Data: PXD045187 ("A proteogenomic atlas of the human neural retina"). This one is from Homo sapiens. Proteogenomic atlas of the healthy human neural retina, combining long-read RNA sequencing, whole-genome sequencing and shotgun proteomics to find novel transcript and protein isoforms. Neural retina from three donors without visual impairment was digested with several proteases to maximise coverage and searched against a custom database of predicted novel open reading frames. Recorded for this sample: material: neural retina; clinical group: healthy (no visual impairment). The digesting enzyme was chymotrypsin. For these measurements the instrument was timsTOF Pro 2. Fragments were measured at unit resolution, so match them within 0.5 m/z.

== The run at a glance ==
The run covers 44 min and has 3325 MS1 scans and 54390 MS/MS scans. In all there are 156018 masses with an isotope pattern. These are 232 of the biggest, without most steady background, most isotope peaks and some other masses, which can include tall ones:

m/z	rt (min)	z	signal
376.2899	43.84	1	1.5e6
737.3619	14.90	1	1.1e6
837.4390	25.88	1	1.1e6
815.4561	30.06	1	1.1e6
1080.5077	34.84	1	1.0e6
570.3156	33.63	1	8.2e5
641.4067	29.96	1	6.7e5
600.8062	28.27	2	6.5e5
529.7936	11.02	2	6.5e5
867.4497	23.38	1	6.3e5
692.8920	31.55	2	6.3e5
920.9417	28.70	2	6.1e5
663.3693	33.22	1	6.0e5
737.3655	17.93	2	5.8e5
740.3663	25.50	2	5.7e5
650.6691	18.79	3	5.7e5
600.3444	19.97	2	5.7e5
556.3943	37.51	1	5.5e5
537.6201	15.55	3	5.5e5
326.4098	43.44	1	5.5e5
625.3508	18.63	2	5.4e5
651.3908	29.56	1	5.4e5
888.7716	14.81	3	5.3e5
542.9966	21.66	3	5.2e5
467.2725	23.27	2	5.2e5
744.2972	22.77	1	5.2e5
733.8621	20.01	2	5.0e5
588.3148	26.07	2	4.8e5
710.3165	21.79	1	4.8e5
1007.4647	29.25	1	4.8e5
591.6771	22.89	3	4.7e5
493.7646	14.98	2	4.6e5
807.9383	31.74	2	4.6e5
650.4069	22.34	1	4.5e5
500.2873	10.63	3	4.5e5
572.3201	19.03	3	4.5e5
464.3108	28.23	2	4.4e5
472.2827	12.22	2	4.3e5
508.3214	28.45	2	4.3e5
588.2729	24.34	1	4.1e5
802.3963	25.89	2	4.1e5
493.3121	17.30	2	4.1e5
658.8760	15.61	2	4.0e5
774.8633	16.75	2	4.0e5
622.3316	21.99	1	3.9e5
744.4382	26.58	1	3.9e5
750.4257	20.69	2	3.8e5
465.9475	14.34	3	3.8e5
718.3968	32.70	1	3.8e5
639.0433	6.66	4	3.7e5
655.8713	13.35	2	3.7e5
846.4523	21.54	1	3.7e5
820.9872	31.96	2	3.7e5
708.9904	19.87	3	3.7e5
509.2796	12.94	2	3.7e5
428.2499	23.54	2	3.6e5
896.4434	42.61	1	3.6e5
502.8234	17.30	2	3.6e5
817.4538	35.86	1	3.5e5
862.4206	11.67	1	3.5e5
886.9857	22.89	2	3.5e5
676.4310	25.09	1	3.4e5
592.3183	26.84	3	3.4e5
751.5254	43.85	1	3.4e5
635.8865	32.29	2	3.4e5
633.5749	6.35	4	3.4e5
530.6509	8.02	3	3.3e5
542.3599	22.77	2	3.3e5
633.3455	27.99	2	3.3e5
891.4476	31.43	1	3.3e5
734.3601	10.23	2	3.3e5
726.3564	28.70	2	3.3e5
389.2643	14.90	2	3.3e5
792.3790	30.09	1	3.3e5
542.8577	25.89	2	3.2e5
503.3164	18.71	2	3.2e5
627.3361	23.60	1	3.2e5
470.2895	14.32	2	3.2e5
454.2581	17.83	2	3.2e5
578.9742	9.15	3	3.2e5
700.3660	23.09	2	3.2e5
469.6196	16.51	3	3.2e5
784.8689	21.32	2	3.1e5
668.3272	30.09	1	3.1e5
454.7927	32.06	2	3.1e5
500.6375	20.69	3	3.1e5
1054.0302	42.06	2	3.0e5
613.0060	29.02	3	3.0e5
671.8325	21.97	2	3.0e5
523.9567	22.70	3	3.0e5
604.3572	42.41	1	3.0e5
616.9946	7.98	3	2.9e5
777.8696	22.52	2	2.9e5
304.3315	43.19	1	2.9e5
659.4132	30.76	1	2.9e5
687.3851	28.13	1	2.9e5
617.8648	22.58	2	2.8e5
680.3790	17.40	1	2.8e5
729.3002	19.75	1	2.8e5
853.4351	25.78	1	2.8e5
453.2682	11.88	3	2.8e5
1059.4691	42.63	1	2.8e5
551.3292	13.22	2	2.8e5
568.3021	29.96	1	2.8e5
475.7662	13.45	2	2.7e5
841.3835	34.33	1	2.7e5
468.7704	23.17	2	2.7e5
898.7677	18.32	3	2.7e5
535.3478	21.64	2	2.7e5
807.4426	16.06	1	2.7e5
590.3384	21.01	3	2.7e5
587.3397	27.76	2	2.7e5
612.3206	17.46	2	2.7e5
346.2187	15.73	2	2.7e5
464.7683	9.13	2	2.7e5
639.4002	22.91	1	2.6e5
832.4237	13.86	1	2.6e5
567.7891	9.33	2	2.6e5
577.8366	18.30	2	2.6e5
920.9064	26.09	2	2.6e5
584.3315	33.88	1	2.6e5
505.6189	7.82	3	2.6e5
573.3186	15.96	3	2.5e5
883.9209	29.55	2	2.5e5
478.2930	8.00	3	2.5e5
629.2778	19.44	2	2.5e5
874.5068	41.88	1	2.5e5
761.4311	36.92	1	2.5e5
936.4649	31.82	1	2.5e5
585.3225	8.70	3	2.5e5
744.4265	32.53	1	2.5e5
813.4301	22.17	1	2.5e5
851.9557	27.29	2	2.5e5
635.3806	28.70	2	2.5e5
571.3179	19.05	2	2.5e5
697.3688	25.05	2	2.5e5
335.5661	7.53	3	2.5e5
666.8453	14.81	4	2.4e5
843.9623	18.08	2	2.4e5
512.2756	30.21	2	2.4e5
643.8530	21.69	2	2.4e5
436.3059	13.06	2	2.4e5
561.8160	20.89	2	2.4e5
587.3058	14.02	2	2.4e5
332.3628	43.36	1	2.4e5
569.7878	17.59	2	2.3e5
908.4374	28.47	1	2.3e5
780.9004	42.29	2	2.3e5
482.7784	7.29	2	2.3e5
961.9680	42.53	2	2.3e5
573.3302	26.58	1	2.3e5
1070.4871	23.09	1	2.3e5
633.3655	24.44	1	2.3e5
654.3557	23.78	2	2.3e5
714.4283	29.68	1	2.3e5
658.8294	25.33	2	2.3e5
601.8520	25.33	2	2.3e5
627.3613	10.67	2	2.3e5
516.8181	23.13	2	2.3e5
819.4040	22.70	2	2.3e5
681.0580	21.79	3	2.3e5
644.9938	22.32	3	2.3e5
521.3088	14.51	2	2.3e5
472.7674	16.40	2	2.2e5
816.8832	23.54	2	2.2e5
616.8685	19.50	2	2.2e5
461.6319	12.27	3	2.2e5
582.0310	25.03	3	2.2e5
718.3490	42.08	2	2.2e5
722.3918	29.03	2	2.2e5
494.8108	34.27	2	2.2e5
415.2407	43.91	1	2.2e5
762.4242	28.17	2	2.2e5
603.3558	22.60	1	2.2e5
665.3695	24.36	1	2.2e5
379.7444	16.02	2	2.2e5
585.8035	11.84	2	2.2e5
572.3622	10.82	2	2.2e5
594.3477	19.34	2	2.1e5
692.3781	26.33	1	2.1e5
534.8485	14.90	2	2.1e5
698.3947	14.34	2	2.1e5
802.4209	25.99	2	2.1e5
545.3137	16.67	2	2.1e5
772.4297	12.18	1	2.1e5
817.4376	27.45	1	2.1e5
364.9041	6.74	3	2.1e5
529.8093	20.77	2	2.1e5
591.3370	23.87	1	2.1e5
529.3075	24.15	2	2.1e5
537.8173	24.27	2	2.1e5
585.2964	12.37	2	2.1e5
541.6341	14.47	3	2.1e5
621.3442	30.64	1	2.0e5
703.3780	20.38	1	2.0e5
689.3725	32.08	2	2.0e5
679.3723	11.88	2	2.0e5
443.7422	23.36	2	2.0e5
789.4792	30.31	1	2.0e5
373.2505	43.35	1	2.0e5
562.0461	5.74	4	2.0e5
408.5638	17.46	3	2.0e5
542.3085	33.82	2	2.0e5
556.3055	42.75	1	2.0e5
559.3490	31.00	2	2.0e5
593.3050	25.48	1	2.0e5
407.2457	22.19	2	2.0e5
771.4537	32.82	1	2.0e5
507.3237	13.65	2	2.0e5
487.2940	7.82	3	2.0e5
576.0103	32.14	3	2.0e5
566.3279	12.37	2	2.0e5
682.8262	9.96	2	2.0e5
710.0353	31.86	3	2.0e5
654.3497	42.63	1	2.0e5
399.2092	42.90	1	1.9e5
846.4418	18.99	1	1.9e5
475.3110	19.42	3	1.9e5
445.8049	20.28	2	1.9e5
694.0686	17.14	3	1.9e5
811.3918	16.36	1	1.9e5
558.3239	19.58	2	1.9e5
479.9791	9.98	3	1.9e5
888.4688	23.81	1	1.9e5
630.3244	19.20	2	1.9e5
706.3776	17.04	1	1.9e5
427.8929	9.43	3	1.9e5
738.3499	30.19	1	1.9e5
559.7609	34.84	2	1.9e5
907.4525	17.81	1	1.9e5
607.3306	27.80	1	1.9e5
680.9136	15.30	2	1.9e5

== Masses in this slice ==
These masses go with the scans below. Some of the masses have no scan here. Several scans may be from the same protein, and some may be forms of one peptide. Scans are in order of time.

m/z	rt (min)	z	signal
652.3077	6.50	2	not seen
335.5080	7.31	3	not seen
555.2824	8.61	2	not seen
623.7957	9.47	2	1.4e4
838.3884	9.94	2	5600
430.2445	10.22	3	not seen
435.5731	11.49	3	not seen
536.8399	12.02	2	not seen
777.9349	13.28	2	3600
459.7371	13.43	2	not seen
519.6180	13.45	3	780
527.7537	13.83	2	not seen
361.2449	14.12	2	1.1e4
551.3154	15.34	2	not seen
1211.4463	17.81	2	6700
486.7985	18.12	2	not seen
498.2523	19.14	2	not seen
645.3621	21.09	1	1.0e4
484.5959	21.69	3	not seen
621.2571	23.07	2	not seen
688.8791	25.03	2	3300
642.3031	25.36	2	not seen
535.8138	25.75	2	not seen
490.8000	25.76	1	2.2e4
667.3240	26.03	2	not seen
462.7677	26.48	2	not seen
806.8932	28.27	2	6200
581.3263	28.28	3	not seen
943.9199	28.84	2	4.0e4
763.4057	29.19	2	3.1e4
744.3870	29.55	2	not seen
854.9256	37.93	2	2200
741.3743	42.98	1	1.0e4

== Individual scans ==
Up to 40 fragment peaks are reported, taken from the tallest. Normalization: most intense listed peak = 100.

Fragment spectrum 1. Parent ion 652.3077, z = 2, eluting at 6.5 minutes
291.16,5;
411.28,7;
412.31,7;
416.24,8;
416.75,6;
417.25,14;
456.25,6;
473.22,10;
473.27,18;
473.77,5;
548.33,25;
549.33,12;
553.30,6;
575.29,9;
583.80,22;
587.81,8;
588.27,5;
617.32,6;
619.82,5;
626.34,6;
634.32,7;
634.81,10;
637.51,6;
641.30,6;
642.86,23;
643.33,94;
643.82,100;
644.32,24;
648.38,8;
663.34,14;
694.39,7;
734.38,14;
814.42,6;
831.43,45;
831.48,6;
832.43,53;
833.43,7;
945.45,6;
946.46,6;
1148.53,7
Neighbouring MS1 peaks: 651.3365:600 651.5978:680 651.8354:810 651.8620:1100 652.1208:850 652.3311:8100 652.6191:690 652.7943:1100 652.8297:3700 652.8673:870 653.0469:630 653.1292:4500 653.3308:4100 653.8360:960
Rank 1: EASANPADHRVH (0.99)
Protein: PITH domain-containing protein 1 (PITHD1, Q9GZP4)
Matched peaks: 411.28 y3 | 416.24 y7(2+) | 456.25 b5-17 | 473.22 b5 | 548.33 y4 | 549.33 y4 isotope | 553.30 b6-17 | 587.81 y11(2+) | 641.30 b7 | 643.33 precursor-18(2+) | 663.34 y5 | 734.38 y6 | 814.42 y7-17 | 831.43 y7 | 945.45 y8 | 1148.53 b11

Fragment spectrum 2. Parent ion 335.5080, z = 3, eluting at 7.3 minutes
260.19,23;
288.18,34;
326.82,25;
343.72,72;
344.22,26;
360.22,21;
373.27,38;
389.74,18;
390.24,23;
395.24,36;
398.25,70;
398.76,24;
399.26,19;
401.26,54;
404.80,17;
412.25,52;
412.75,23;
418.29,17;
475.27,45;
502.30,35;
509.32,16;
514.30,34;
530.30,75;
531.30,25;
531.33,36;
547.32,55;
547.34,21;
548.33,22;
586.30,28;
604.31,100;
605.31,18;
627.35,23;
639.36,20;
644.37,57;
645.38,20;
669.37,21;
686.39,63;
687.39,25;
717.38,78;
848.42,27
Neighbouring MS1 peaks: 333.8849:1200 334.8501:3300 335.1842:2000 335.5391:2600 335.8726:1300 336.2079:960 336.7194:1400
Rank 1: RMIERHY (0.99)
Protein: Protein unc-119 homolog A (UNC119, Q13432) (or a close relative)
Matched peaks: 260.19 a2 | 288.18 b2 | 343.72 b5(2+) | 373.27 a3 | 401.26 b3 | 412.25 b6(2+) | 475.27 y3 | 530.30 b4 | 531.30 b4 isotope | 586.30 y4-18 | 604.31 y4 | 605.31 y4 isotope | 669.37 b5-17 | 686.39 b5 | 687.39 b5 isotope | 717.38 y5 | 848.42 y6

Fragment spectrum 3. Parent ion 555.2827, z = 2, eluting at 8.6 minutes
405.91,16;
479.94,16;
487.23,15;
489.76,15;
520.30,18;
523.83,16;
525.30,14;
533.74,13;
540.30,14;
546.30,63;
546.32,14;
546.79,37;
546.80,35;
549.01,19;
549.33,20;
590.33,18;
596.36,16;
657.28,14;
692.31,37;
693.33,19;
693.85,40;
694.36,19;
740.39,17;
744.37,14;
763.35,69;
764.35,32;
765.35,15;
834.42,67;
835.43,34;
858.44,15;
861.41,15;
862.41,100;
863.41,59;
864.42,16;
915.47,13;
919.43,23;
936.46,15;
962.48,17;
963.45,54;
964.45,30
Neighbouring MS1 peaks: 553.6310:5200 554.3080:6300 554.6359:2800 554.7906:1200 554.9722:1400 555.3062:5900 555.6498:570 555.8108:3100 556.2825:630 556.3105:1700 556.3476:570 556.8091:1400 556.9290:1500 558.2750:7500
Rank 1: FSERGDAVTK (0.99)
Protein: Proteasome activator complex subunit 1 (PSME1, Q06323)
Matched peaks: 520.30 b4 | 546.30 precursor-18(2+) | 549.33 a5 | 590.33 y6 | 692.31 b6 | 693.33 b6 isotope | 763.35 b7 | 764.35 b7 isotope | 858.44 y8-17 | 862.41 b8 | 863.41 b8 isotope | 962.48 y9 | 963.45 b9 | 964.45 b9 isotope

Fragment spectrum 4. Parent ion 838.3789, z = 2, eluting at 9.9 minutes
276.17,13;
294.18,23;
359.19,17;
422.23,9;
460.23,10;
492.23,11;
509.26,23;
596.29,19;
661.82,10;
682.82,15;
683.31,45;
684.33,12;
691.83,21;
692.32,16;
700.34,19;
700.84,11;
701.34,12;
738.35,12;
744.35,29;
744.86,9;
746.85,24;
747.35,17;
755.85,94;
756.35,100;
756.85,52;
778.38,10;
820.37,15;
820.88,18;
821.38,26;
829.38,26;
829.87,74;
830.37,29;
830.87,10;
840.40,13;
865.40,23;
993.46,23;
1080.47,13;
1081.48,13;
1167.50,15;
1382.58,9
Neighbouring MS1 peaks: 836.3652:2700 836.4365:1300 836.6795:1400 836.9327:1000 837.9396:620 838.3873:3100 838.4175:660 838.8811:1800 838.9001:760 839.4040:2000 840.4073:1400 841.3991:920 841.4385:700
Rank 1: STTSTGRSSQSSSQQF (0.99)
Protein: Probable ATP-dependent RNA helicase DDX17 (DDX17, Q92841)
Matched peaks: 276.17 y2-18 | 294.18 y2 | 359.19 b4-18 | 422.23 y3 | 460.23 b5-18 | 492.23 y4-17 | 509.26 y4 | 596.29 y5 | 683.31 y6 | 684.33 y6 isotope | 691.83 b14(2+) | 744.35 y14(2+) | 755.85 b15(2+) | 778.38 b8 | 829.38 precursor-18(2+) | 865.40 b9 | 993.46 b10 | 1080.47 b11 | 1167.50 b12 | 1382.58 b14

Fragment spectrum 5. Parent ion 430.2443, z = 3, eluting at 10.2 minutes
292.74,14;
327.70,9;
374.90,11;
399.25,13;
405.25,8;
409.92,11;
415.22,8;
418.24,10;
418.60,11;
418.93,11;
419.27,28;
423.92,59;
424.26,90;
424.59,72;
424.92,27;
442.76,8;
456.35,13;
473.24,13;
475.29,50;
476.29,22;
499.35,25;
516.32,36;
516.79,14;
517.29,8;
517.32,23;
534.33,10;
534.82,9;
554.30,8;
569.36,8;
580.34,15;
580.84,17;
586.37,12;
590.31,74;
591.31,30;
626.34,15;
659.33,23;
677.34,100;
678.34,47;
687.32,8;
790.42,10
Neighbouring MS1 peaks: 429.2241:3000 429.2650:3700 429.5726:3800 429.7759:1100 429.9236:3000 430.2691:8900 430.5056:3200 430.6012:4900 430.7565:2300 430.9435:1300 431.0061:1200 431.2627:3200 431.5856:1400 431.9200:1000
Rank 1: KKLELSDNRVS (0.99)
Protein: Acidic leucine-rich nuclear phosphoprotein 32 family member A (ANP32A, P39687)
Matched peaks: 424.26 precursor-18(3+) | 475.29 y4 | 476.29 y4 isotope | 499.35 b4 | 516.79 y9(2+) | 580.84 y10(2+) | 590.31 y5 | 591.31 y5 isotope | 677.34 y6 | 678.34 y6 isotope | 790.42 y7

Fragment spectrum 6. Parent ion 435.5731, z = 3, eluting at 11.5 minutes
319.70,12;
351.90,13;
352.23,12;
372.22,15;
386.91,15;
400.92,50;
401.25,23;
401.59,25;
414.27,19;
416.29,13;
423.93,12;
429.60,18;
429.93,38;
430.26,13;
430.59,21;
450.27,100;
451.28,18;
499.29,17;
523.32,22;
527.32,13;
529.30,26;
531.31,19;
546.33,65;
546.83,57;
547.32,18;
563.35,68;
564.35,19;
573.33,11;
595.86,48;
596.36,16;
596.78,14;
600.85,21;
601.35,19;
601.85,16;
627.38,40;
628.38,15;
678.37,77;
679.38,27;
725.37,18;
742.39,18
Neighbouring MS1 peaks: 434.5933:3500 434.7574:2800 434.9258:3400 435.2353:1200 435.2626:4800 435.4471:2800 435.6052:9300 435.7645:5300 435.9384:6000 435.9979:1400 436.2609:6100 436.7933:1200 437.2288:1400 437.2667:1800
Rank 1: NVREKDIQRF (0.99)
Protein: Serine/arginine-rich splicing factor 6 (SRSF6, Q13247)
Matched peaks: 352.23 b3-18 | 429.93 precursor-18(3+) | 450.27 y3 | 451.28 y3 isotope | 499.29 b4 | 546.33 y8(2+) | 563.35 y4 | 564.35 y4 isotope | 595.86 y9(2+) | 627.38 b5 | 628.38 b5 isotope | 678.37 y5 | 679.38 y5 isotope | 742.39 b6

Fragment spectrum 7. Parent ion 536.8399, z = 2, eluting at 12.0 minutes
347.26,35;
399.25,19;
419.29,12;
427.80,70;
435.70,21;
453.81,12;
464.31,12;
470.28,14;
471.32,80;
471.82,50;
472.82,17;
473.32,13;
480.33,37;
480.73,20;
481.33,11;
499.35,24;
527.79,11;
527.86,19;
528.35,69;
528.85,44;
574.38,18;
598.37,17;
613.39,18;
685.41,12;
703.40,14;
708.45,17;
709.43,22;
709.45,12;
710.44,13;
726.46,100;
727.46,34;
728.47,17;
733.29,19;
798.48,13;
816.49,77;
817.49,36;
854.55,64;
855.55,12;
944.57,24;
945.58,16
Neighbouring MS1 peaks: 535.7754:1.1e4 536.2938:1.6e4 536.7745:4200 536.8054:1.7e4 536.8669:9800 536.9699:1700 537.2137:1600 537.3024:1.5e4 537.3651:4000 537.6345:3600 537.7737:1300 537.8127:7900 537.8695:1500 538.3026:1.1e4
Rank 1: KKLENLKSL (0.99)
Protein: Acidic leucine-rich nuclear phosphoprotein 32 family member A (ANP32A, P39687)
Matched peaks: 347.26 y3 | 427.80 b7(2+) | 471.32 b8(2+) or a4 | 499.35 b4 | 527.86 precursor-18(2+) | 574.38 y5 | 613.39 b5 | 685.41 y6-18 | 703.40 y6 | 708.45 b6-18 | 709.43 b6-17 | 726.46 b6 | 727.46 b6 isotope | 798.48 y7-18 | 816.49 y7 | 817.49 y7 isotope | 854.55 b7 | 855.55 b7 isotope | 944.57 y8 | 945.58 y8 isotope

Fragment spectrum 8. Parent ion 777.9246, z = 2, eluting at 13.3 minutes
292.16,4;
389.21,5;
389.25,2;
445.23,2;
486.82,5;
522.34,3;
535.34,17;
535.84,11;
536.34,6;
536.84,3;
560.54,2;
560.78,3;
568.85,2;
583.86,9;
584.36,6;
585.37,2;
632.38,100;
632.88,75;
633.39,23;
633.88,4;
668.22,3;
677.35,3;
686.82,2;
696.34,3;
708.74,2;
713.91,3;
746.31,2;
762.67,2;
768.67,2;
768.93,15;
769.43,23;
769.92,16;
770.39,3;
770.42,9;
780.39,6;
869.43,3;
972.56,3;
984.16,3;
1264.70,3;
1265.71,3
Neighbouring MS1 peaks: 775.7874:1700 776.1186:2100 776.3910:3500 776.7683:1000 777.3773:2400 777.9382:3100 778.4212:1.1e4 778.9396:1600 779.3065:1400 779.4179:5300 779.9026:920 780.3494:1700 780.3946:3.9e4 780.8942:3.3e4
Rank 1: QYPPPPPPPPPSRK (0.85) / QYPPVQRLMTPKP (0.15)
Another sequence also explains some of the peaks.
Protein: Probable ATP-dependent RNA helicase DDX17 (DDX17, Q92841)
Matched peaks for the first candidate: 292.16 b2 | 389.21 b3 | 486.82 y9(2+) | 535.34 y10(2+) | 583.86 y11(2+) | 584.36 y5 | 585.37 y5 isotope | 632.38 y12(2+) | 713.91 y13(2+) | 768.93 precursor-18(2+) | 972.56 y9

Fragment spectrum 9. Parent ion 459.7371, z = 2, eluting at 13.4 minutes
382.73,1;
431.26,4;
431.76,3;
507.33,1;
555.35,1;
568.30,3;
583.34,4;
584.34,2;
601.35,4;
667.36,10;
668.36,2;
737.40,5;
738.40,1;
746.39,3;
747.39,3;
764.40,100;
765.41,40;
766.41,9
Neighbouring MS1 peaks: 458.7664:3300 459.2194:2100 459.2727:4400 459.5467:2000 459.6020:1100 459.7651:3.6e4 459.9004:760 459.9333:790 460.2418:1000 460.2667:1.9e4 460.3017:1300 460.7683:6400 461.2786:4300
Rank 1: GPPVRTEY (0.99)
Protein: Serine/arginine-rich splicing factor 6 (SRSF6, Q13247)
Matched peaks: 431.26 y7(2+) | 507.33 b5 | 568.30 y4 | 667.36 y5 | 668.36 y5 isotope | 737.40 b7 | 738.40 b7 isotope | 746.39 y6-18 | 747.39 y6-17 | 764.40 y6 | 765.41 y6 isotope

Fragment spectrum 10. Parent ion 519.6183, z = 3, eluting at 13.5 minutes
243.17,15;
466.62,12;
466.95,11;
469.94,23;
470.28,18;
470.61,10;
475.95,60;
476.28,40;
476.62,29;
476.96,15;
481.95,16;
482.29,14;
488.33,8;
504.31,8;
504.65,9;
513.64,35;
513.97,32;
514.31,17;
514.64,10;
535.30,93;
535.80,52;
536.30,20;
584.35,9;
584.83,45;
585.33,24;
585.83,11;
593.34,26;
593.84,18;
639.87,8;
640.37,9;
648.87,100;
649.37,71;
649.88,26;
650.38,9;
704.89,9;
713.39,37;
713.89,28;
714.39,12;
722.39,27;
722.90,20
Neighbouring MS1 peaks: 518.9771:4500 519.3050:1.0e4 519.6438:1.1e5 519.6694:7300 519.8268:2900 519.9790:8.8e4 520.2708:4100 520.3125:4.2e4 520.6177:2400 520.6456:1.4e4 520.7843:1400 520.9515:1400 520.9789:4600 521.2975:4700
Rank 1: ELRNRTPSDVKEL (0.99)
Protein: Acidic leucine-rich nuclear phosphoprotein 32 family member A (ANP32A, P39687) (or a close relative)
Matched peaks: 243.17 b2 | 475.95 b12(3+) | 488.33 y4 | 513.64 precursor-18(3+) | 535.30 b9(2+) | 584.83 b10(2+) | 648.87 b11(2+) | 713.39 b12(2+)

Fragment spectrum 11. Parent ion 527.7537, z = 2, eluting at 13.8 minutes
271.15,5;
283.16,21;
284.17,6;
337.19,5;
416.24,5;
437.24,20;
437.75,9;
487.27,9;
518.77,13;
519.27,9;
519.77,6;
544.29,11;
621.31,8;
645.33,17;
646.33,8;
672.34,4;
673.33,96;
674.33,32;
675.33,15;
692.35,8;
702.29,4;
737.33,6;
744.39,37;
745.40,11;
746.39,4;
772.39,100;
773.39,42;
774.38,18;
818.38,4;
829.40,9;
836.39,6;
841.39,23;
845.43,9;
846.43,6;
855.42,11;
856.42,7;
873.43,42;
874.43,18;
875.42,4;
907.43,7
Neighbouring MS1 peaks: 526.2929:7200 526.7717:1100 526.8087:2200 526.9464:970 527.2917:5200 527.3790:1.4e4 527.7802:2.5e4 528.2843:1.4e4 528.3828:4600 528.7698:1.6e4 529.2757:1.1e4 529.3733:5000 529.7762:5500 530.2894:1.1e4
Rank 1: MRQAGEVTY (0.98)
Protein: Serine/arginine-rich splicing factor 6 (SRSF6, Q13247) (or a close relative)
Matched peaks: 271.15 b2-17 | 283.16 y2 | 337.19 b6(2+) | 416.24 b3 | 437.24 b8(2+) | 487.27 b4 | 518.77 precursor-18(2+) | 544.29 b5 | 621.31 y6-18 | 645.33 a6 | 673.33 b6 | 674.33 b6 isotope | 772.39 b7 | 773.39 b7 isotope | 845.43 a8 | 855.42 b8-18 | 873.43 b8 | 874.43 b8 isotope

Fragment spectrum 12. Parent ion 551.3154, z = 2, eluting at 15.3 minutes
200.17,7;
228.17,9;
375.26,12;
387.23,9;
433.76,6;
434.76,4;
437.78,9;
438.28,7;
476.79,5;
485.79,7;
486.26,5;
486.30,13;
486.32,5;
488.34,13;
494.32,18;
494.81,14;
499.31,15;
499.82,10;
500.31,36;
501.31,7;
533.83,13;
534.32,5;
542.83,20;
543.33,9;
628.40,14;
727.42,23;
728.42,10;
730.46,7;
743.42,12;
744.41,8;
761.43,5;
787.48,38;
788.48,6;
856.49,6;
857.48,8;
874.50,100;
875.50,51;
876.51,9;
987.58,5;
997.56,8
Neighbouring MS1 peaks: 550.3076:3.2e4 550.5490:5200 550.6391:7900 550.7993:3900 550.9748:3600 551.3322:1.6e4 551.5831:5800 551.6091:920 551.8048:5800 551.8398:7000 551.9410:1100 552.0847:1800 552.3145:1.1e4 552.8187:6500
Rank 1: NLSGNKIKDL (0.70) / NLSGNKLKDI (0.25)
The I/L forms fit the peaks equally well.
Protein: Acidic leucine-rich nuclear phosphoprotein 32 family member A (ANP32A, P39687) (or a close relative)
Matched peaks for the first candidate: 200.17 a2 | 228.17 b2 | 375.26 y3 | 437.78 y8(2+) | 486.30 b5 | 488.34 y4 | 494.32 y9(2+) | 727.42 b7 | 728.42 b7 isotope | 730.46 y6 | 787.48 y7 | 788.48 y7 isotope | 856.49 y8-18 | 857.48 y8-17 | 874.50 y8 | 875.50 y8 isotope | 987.58 y9

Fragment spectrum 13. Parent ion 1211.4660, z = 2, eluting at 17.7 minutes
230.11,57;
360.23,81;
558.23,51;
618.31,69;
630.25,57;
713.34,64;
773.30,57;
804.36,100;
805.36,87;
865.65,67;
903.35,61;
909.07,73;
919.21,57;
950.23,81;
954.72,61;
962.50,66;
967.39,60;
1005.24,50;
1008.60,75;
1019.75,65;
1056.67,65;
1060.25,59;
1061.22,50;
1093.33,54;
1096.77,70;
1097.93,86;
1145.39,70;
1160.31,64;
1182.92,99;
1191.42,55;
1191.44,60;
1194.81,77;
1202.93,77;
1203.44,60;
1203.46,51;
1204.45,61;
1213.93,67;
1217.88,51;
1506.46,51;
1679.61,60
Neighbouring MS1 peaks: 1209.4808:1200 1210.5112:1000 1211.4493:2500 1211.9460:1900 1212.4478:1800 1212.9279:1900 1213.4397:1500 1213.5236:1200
Rank 1: NDGEVDDEEDEEELGEEERGQ (0.90)
Protein: Acidic leucine-rich nuclear phosphoprotein 32 family member A (ANP32A, P39687)
Matched peaks: 230.11 b2 | 360.23 y3 | 618.31 y5 | 630.25 b6 | 804.36 y7 | 954.72 y16(2+)

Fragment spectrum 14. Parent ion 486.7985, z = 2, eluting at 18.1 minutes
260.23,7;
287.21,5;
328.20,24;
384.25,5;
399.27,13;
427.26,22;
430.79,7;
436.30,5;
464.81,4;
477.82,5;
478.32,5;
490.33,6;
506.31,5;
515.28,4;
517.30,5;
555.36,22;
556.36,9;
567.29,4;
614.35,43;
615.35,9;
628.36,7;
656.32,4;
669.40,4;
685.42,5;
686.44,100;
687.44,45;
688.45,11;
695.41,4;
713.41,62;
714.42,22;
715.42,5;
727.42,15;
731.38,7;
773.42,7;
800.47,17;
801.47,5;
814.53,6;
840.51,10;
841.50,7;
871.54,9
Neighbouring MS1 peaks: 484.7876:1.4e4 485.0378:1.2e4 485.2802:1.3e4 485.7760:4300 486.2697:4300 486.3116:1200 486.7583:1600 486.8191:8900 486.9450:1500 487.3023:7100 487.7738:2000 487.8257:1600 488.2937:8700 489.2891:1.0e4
Rank 1: TGKPVMVKL (0.99)
Protein: Small nuclear ribonucleoprotein F (SNRPF, P62306)
Matched peaks: 260.23 y2 | 287.21 b3 | 384.25 b4 | 436.30 y8(2+) | 477.82 precursor-18(2+) | 490.33 y4 | 614.35 b6 | 615.35 b6 isotope | 669.40 y6-17 | 685.42 a7 | 686.44 y6 | 687.44 y6 isotope | 695.41 b7-18 | 713.41 b7 | 714.42 b7 isotope | 814.53 y7 | 841.50 b8 | 871.54 y8

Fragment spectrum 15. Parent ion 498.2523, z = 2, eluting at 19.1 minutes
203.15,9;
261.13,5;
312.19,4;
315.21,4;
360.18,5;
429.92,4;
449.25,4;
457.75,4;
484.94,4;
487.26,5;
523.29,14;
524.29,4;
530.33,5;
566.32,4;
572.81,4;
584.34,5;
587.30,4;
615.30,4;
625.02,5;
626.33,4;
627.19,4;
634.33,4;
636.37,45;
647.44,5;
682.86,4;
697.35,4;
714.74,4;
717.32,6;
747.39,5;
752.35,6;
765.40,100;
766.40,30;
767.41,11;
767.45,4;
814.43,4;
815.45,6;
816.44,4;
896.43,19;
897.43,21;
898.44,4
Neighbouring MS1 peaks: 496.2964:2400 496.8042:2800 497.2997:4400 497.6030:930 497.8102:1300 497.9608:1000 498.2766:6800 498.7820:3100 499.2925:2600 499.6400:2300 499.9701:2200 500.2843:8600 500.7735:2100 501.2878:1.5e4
Rank 1: VMEIRNAY (0.99)
Protein: Proteasome activator complex subunit 1 (PSME1, Q06323)
Matched peaks: 203.15 a2 | 360.18 b3 | 523.29 y4 | 524.29 y4 isotope | 636.37 y5 | 747.39 y6-18 | 765.40 y6 | 766.40 y6 isotope | 814.43 b7 | 896.43 y7

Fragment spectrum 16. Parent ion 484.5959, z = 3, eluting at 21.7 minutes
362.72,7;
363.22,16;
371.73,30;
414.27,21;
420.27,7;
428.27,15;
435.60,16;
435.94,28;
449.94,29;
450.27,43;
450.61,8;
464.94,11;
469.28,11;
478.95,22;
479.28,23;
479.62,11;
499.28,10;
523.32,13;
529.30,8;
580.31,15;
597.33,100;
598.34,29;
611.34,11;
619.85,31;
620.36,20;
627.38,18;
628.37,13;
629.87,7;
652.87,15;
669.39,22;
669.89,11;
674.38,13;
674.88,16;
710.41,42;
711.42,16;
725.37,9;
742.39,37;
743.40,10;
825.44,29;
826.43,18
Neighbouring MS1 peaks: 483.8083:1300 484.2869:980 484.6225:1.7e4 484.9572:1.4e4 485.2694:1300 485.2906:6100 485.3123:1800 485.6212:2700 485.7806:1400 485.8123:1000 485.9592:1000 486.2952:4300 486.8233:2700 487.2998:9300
Relative to scan 6, the neutral mass is about 147.07 Da heavier. Shared peaks include that scan's b4, b5 and b6. Shifted by that mass, divided by the ion's charge: that scan's y3 to 597.33 (y4 here), y4 to 710.41 (y5 here), y5 to 825.44 (y6 here), y8(2+) to 619.85 (y9(2+) here), y9(2+) to 669.39 (y10(2+) here).
Rank 1: NVREKDIQRFF (0.99)
Protein: Serine/arginine-rich splicing factor 6 (SRSF6, Q13247)
Matched peaks: 362.72 b6-18(2+) | 371.73 b6(2+) | 428.27 b7(2+) | 469.28 y3 | 478.95 precursor-18(3+) | 499.28 b4 | 580.31 y4-17 | 597.33 y4 | 598.34 y4 isotope | 619.85 y9(2+) | 627.38 b5 | 669.39 y10(2+) | 710.41 y5 | 711.42 y5 isotope | 742.39 b6 | 743.40 b6 isotope | 825.44 y6 | 826.43 y6 isotope

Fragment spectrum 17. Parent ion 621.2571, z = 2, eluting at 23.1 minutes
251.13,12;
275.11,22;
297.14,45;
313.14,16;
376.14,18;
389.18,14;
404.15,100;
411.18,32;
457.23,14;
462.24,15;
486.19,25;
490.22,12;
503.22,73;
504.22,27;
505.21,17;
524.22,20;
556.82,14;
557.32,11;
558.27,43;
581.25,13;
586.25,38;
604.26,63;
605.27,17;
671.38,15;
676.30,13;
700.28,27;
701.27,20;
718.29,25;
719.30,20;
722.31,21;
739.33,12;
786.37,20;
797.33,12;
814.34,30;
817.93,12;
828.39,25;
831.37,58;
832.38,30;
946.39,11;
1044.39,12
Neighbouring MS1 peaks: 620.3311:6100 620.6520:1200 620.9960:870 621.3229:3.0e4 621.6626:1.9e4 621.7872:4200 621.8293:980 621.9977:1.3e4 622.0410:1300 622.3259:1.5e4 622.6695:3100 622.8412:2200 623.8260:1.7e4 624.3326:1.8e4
Rank 1: NC[Carbamidomethyl]EVTNLNDY (0.99)
Protein: Acidic leucine-rich nuclear phosphoprotein 32 family member A (ANP32A, P39687) (or a close relative)
Matched peaks: 275.11 b2 | 297.14 y2 | 376.14 a3 | 404.15 b3 | 411.18 y3 | 486.19 b4-17 | 503.22 b4 | 504.22 b4 isotope | 524.22 y4 | 586.25 b5-18 | 604.26 b5 | 605.27 b5 isotope | 700.28 b6-18 | 718.29 b6 | 722.31 y6-17 | 739.33 y6 | 814.34 b7-17 | 831.37 b7 | 832.38 b7 isotope

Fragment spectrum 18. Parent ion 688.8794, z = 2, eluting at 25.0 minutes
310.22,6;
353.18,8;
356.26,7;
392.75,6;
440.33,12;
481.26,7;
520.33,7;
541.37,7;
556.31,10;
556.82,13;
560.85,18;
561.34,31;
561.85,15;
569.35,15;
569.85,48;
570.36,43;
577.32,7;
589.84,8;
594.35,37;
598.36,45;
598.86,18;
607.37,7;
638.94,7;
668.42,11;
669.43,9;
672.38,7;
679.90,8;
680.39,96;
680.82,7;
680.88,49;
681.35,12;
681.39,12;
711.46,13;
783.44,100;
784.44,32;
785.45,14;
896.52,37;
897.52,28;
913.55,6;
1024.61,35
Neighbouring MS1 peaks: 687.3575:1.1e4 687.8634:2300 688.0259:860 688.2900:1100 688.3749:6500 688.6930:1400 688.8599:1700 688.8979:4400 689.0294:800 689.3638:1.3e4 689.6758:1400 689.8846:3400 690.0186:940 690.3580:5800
Rank 1: GRLLEVDLKNGY (0.99)
Protein: Serine/arginine-rich splicing factor 6 (SRSF6, Q13247)
Matched peaks: 310.22 b3-17 | 353.18 y3 | 440.33 b4 | 481.26 y4 | 541.37 a5 | 569.35 b5 | 569.85 b10(2+) | 577.32 y5-17 | 594.35 y5 | 598.36 b11(2+) | 668.42 b6 | 679.90 precursor-18(2+) | 783.44 b7 | 784.44 b7 isotope | 896.52 b8 | 1024.61 b9

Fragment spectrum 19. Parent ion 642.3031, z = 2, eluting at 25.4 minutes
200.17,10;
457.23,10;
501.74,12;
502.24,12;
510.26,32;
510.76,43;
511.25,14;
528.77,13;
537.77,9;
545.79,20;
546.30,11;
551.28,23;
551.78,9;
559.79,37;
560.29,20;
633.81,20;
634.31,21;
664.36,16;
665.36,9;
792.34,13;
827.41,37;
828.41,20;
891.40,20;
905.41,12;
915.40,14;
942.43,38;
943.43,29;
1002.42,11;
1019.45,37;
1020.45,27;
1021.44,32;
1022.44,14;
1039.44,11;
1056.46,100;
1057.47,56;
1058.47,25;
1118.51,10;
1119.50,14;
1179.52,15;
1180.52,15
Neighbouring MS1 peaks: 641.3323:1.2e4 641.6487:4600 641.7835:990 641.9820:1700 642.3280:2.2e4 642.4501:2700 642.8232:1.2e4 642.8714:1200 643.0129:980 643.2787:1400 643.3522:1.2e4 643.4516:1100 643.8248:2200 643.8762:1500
Rank 1: NLNDYRENVF (0.99)
Protein: Acidic leucine-rich nuclear phosphoprotein 32 family member A (ANP32A, P39687)
Matched peaks: 200.17 a2 | 457.23 b4 | 510.26 b8(2+) | 528.77 y8(2+) | 559.79 b9(2+) | 664.36 y5 | 827.41 y6 | 828.41 y6 isotope | 905.41 b7 | 942.43 y7 | 943.43 y7 isotope | 1002.42 b8-17 | 1019.45 b8 | 1020.45 b8 isotope | 1039.44 y8-17 | 1056.46 y8 | 1057.47 y8 isotope | 1118.51 b9

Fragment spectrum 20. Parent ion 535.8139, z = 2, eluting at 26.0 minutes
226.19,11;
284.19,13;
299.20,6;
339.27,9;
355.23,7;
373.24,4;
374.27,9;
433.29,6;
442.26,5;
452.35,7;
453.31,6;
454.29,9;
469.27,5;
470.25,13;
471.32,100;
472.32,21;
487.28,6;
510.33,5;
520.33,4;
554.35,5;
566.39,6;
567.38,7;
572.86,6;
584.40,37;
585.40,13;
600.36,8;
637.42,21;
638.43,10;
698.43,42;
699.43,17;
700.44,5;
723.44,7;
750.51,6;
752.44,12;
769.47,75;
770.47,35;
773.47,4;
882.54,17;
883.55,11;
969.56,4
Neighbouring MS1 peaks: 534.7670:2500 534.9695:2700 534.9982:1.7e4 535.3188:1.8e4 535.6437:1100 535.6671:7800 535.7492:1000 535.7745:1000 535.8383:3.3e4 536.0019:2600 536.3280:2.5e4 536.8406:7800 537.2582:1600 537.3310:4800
Rank 1: TSIANLPKLN (0.99)
Protein: Acidic leucine-rich nuclear phosphoprotein 32 family member A (ANP32A, P39687) (or a close relative)
Matched peaks: 284.19 b3-18 | 355.23 b4-18 | 373.24 b4 | 374.27 y3 | 454.29 y4-17 | 469.27 b5-18 | 470.25 b5-17 | 471.32 y4 | 472.32 y4 isotope | 487.28 b5 | 566.39 y5-18 | 567.38 y5-17 | 584.40 y5 | 585.40 y5 isotope | 600.36 b6 | 698.43 y6 | 699.43 y6 isotope | 752.44 y7-17 | 769.47 y7 | 770.47 y7 isotope | 882.54 y8 | 883.55 y8 isotope | 969.56 y9

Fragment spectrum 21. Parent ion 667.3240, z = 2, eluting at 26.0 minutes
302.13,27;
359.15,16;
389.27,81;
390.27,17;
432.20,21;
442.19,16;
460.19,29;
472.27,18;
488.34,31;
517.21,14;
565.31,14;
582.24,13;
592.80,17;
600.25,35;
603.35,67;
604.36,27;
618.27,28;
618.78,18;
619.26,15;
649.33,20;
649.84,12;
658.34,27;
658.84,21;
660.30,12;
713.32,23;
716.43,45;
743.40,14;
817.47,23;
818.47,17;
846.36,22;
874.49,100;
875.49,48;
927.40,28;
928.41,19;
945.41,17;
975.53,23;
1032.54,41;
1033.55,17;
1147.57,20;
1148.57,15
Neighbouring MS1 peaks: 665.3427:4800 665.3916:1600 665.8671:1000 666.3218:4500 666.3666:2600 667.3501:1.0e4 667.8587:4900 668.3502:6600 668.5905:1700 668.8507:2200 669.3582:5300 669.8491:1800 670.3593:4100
Rank 1: DADGTGTIDVKEL (0.99)
Protein: Centrin-2 (CETN2, P41208)
Matched peaks: 302.13 b3 | 359.15 b4 | 389.27 y3 | 390.27 y3 isotope | 432.20 a5 | 442.19 b5-18 | 460.19 b5 | 488.34 y4 | 517.21 b6 | 600.25 b7-18 | 603.35 y5 | 604.36 y5 isotope | 618.27 b7 | 658.34 precursor-18(2+) | 713.32 b8-18 | 716.43 y6 | 817.47 y7 | 846.36 b9 | 874.49 y8 | 875.49 y8 isotope | 927.40 b10-18 | 928.41 b10-18 isotope | 945.41 b10 | 975.53 y9 | 1032.54 y10 | 1033.55 y10 isotope | 1147.57 y11 | 1148.57 y11 isotope

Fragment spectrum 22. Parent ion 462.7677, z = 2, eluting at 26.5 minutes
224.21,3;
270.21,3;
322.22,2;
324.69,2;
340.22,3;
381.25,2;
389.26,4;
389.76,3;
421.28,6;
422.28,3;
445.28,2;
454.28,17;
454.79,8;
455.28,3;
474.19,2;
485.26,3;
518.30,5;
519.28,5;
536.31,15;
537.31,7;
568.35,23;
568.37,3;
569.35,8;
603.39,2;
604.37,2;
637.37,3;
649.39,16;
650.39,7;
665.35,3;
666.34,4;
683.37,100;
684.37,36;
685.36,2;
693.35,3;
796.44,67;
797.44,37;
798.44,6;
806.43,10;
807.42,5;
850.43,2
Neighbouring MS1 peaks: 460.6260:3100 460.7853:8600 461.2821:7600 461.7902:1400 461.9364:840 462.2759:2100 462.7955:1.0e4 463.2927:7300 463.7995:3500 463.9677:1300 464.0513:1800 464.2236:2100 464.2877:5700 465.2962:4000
Rank 1: KIDFVRF (0.99)
Protein: Protein unc-119 homolog A (UNC119, Q13432)
Matched peaks: 224.21 b2-18 | 322.22 y2 | 340.22 b3-17 | 421.28 y3 | 568.35 y4 | 603.39 b5 | 665.35 y5-18 | 666.34 y5-17 | 683.37 y5 | 684.37 y5 isotope | 796.44 y6 | 797.44 y6 isotope

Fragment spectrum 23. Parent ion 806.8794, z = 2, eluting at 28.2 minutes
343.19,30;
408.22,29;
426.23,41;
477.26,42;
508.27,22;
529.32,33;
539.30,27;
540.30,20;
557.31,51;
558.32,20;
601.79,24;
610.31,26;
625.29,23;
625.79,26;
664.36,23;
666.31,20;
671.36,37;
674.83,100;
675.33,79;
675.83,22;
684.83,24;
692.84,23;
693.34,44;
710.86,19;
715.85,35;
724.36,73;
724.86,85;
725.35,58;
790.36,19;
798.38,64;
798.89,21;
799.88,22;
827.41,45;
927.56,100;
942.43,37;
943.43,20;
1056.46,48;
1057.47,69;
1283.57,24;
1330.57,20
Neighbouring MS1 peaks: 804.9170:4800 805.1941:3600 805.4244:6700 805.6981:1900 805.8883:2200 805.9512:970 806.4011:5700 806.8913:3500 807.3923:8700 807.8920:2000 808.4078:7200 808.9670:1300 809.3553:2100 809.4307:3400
Relative to scan 19, the neutral mass is about 329.15 Da heavier. The peaks in common include scan 19's y5, y6, y7 and y8. Moved by the same mass, divided by the ion's charge: that scan's b8(2+) to 674.83 (b11(2+) here), b9(2+) to 724.36 (b12(2+) here), y8(2+) to 692.84 (y11(2+) here).
Rank 1: EVTNLNDYRENVF (0.99)
Protein: Acidic leucine-rich nuclear phosphoprotein 32 family member A (ANP32A, P39687)
Matched peaks: 426.23 b4-18 | 508.27 y4 | 539.30 b5-18 | 557.31 b5 | 558.32 b5 isotope | 664.36 y5 | 671.36 b6 | 674.83 b11(2+) | 692.84 y11(2+) | 724.36 b12(2+) | 827.41 y6 | 942.43 y7 | 943.43 y7 isotope | 1056.46 y8 | 1283.57 y10 | 1330.57 b11-18

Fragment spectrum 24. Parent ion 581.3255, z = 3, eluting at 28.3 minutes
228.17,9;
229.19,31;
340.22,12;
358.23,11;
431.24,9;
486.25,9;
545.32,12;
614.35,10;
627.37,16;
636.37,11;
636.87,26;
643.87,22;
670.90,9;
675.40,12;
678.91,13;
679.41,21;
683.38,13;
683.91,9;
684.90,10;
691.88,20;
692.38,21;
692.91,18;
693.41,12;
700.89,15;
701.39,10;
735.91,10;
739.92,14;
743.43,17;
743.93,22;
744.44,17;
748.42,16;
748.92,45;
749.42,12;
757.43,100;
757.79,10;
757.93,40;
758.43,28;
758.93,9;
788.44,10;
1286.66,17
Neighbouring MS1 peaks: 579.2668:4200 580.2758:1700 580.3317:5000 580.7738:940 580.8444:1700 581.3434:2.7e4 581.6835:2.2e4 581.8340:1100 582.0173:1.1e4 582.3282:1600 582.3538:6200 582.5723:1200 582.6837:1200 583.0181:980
Rank 1: NLSGNKIKDLSTIEPL (0.65) / NLSGNKLKDISTLEPL (0.25)
The I/L forms fit the peaks equally well.
Protein: Acidic leucine-rich nuclear phosphoprotein 32 family member A (ANP32A, P39687) (or a close relative)
Matched peaks for the first candidate: 228.17 b2 | 229.19 y2 | 340.22 y3-18 | 358.23 y3 | 486.25 b5 | 614.35 b6 | 627.37 b12-18(2+) | 636.37 b12(2+) | 683.91 b13-18(2+) | 748.42 b14-18(2+) | 757.43 b14(2+)

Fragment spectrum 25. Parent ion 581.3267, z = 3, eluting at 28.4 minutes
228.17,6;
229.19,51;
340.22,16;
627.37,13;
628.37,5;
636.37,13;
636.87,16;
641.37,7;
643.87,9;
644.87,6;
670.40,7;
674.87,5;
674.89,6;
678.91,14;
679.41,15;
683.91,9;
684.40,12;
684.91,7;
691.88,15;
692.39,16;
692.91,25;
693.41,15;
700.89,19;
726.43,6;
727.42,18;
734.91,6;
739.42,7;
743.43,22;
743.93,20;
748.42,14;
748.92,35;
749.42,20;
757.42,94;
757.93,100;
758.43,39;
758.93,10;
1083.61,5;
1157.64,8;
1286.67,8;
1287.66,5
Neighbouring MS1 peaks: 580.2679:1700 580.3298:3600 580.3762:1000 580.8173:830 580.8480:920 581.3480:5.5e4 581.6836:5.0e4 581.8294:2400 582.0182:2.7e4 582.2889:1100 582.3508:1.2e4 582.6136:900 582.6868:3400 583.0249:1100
Rank 1: NLSGNKIKDLSTIEPL (0.65) / NLSGNKLKDISTLEPL (0.25)
The I/L forms fit the peaks equally well.
Protein: Acidic leucine-rich nuclear phosphoprotein 32 family member A (ANP32A, P39687) (or a close relative)
Matched peaks for the first candidate: 228.17 b2 | 229.19 y2 | 340.22 y3-18 | 627.37 b12-18(2+) | 636.37 b12(2+) | 641.37 y6-18 | 683.91 b13-18(2+) | 692.91 b13(2+) | 727.42 b7 | 748.42 b14-18(2+) | 757.42 b14(2+) | 1083.61 b10

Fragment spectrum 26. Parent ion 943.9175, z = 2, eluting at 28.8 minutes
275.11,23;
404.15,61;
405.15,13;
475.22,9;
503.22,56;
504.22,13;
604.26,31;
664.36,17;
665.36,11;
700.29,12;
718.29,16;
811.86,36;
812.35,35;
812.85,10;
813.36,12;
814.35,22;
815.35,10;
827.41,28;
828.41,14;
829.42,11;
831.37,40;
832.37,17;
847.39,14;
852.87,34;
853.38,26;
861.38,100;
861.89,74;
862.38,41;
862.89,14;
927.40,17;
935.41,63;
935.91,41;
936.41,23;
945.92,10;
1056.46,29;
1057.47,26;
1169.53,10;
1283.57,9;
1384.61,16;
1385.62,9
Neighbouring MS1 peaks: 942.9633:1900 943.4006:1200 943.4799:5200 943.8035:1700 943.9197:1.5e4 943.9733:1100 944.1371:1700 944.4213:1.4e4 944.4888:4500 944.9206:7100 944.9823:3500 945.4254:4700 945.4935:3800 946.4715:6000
Compared with scan 23, this peptide measures about 274.08 Da heavier. The peaks in common include that scan's y5, y6, y8 and y10. Moved by the same mass, divided by the ion's charge: that scan's b5 to 831.37 (b7 here), b11(2+) to 811.86 (b13(2+) here), b12(2+) to 861.38 (b14(2+) here).
Rank 1: NC[Carbamidomethyl]EVTNLNDYRENVF (0.99)
Protein: Acidic leucine-rich nuclear phosphoprotein 32 family member A (ANP32A, P39687)
Matched peaks: 275.11 b2 | 404.15 b3 | 405.15 b3 isotope | 475.22 a4 | 503.22 b4 | 504.22 b4 isotope | 604.26 b5 | 664.36 y5 | 700.29 b6-18 | 718.29 b6 | 811.86 b13(2+) | 814.35 b7-17 | 815.35 b7-17 isotope | 827.41 y6 | 828.41 y6 isotope | 831.37 b7 | 832.37 b7 isotope | 861.38 b14(2+) | 927.40 b8-18 | 935.41 precursor-18(2+) | 1056.46 y8 | 1169.53 y9 | 1283.57 y10 | 1384.61 y11 | 1385.62 y11 isotope

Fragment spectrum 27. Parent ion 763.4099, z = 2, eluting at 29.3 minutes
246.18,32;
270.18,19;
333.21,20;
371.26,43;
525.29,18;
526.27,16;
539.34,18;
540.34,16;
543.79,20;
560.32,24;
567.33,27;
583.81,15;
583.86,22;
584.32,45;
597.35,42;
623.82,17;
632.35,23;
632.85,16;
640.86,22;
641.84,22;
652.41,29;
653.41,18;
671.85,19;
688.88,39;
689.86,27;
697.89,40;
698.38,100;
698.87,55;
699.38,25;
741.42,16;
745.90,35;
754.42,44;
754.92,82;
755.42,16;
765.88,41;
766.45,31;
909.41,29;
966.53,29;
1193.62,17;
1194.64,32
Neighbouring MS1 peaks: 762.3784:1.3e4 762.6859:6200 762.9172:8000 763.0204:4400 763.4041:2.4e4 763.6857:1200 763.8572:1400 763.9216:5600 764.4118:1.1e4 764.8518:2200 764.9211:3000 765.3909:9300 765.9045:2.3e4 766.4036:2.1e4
Rank 1: LKEPALNEANLSNL (0.99)
Protein: Proteasome activator complex subunit 1 (PSME1, Q06323)
Matched peaks: 246.18 y2 | 333.21 y3 | 371.26 b3 | 539.34 b5 | 560.32 y5 | 597.35 b11(2+) | 640.86 b12(2+) | 652.41 b6 | 697.89 b13(2+) or y13-18(2+) | 754.42 precursor-18(2+) | 766.45 b7 | 966.53 b9 | 1193.62 b11

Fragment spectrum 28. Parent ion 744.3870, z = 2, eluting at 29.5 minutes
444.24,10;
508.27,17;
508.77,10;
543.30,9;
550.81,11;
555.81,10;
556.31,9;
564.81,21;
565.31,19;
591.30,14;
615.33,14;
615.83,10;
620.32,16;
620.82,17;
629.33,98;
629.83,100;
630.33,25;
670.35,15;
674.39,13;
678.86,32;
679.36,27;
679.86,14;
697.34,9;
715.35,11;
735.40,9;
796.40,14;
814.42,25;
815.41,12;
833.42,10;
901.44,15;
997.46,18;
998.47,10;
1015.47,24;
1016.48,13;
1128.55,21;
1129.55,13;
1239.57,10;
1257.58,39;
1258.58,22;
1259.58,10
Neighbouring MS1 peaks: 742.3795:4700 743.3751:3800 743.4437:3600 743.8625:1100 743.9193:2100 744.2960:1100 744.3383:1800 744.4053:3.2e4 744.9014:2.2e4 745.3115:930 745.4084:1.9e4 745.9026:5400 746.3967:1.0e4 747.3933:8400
Rank 1: ELSDNRVSGGLEVL (0.99)
Protein: Acidic leucine-rich nuclear phosphoprotein 32 family member A (ANP32A, P39687)
Matched peaks: 508.27 b10(2+) | 564.81 b11(2+) | 629.33 b12(2+) | 674.39 y7 | 678.86 b13(2+) | 697.34 b6-18 | 715.35 b6 | 735.40 precursor-18(2+) | 796.40 b7-18 | 814.42 b7 | 815.41 b7 isotope | 901.44 b8 | 997.46 b10-18 | 1015.47 b10 | 1016.48 b10 isotope | 1128.55 b11 | 1129.55 b11 isotope | 1239.57 b12-18 | 1257.58 b12 | 1258.58 b12 isotope

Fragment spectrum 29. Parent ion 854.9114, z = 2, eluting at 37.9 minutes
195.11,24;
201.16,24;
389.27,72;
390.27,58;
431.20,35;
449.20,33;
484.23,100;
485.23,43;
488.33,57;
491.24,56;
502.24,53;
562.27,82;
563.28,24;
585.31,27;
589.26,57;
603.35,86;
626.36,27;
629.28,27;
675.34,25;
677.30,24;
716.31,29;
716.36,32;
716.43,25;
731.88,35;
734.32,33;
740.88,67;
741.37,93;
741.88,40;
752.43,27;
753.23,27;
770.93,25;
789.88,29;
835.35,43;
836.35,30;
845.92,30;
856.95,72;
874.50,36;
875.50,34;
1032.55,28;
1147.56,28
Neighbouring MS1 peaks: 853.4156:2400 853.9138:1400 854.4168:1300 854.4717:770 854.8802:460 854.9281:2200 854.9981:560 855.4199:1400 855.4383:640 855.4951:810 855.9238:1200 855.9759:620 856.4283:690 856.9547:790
Relative to scan 21, the neutral mass is about 375.17 Da heavier. The peaks in common include that scan's y3, y4, y5, y6, y8, y10 and y11. Shifted by that mass: scan 21's b3 to 677.30 (b6 here), b4 to 734.32 (b7 here), b5 to 835.35 (b8 here).
Rank 1: DLFDADGTGTIDVKEL (0.99)
Protein: Centrin-2 (CETN2, P41208)
Matched peaks: 201.16 a2 | 389.27 y3 | 488.33 y4 | 491.24 b4 | 562.27 b5 | 563.28 b5 isotope | 585.31 y5-18 | 603.35 y5 | 677.30 b6 | 716.31 b7-18 | 716.36 y6 | 734.32 b7 | 740.88 y14(2+) | 835.35 b8 | 836.35 b8 isotope | 845.92 precursor-18(2+) | 874.50 y8 | 1032.55 y10 | 1147.56 y11

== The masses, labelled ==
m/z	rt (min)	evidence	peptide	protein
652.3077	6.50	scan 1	EASANPADHRVH	PITHD1
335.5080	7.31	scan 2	RMIERHY	UNC119 (or a close relative)
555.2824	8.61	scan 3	FSERGDAVTK	PSME1
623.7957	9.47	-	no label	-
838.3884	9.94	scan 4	STTSTGRSSQSSSQQF	DDX17
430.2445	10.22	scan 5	KKLELSDNRVS	ANP32A
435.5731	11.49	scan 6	NVREKDIQRF	SRSF6
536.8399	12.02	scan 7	KKLENLKSL	ANP32A
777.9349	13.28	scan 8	QYPPPPPPPPPSRK	DDX17
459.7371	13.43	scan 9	GPPVRTEY	SRSF6
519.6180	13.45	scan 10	ELRNRTPSDVKEL	ANP32A (or a close relative)
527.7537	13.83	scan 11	MRQAGEVTY	SRSF6 (or a close relative)
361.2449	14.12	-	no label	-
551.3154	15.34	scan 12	NLSGNKIKDL (I or L uncertain)	ANP32A (or a close relative)
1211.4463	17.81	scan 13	NDGEVDDEEDEEELGEEERGQ	ANP32A
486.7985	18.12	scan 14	TGKPVMVKL	SNRPF
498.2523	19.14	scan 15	VMEIRNAY	PSME1
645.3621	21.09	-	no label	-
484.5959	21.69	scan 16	NVREKDIQRFF	SRSF6
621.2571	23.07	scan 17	NC[Carbamidomethyl]EVTNLNDY	ANP32A (or a close relative)
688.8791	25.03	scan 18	GRLLEVDLKNGY	SRSF6
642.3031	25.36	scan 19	NLNDYRENVF	ANP32A
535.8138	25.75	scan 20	TSIANLPKLN	ANP32A (or a close relative)
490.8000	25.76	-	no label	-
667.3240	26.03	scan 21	DADGTGTIDVKEL	CETN2
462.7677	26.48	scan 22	KIDFVRF	UNC119
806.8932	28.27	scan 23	EVTNLNDYRENVF	ANP32A
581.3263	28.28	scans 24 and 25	NLSGNKIKDLSTIEPL (I or L uncertain)	ANP32A (or a close relative)
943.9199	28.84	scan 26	NC[Carbamidomethyl]EVTNLNDYRENVF	ANP32A
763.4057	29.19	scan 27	LKEPALNEANLSNL	PSME1
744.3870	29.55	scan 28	ELSDNRVSGGLEVL	ANP32A
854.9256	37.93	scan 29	DLFDADGTGTIDVKEL	CETN2
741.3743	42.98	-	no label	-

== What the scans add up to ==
- Scans 2 and 22: 2 peptides of Protein unc-119 homolog A (UNC119, Q13432). These scans cover residues 85-91 and 160-166 of its 240 residues. 1 of the peptides could also come from a close relative.
- Scans 3, 15 and 27: 3 peptides of Proteasome activator complex subunit 1 (PSME1, Q06323). These scans cover residues 44-57, 178-187 and 216-223 of its 249 residues.
- Scans 4 and 8: 2 peptides of Probable ATP-dependent RNA helicase DDX17 (DDX17, Q92841). These scans cover residues 664-679 and 716-729 of its 729 residues.
- Scans 5, 7, 10, 12, 13, 17, 19, 20, 23, 24, 25, 26 and 28: 12 peptides of Acidic leucine-rich nuclear phosphoprotein 32 family member A (ANP32A, P39687). These scans cover residues 10-22, 55-64, 67-83, 94-118, 122-136 and 215-235 of its 249 residues. 5 of the peptides could also come from a close relative.
- Scans 6, 9, 11, 16 and 18: 5 peptides of Serine/arginine-rich splicing factor 6 (SRSF6, Q13247). These scans cover residues 12-22, 26-37, 103-110 and 130-138 of its 344 residues. 1 of the peptides could also come from a close relative.
- Scans 21 and 29: 2 peptides of Centrin-2 (CETN2, P41208). These scans cover residues 38-53 of its 172 residues.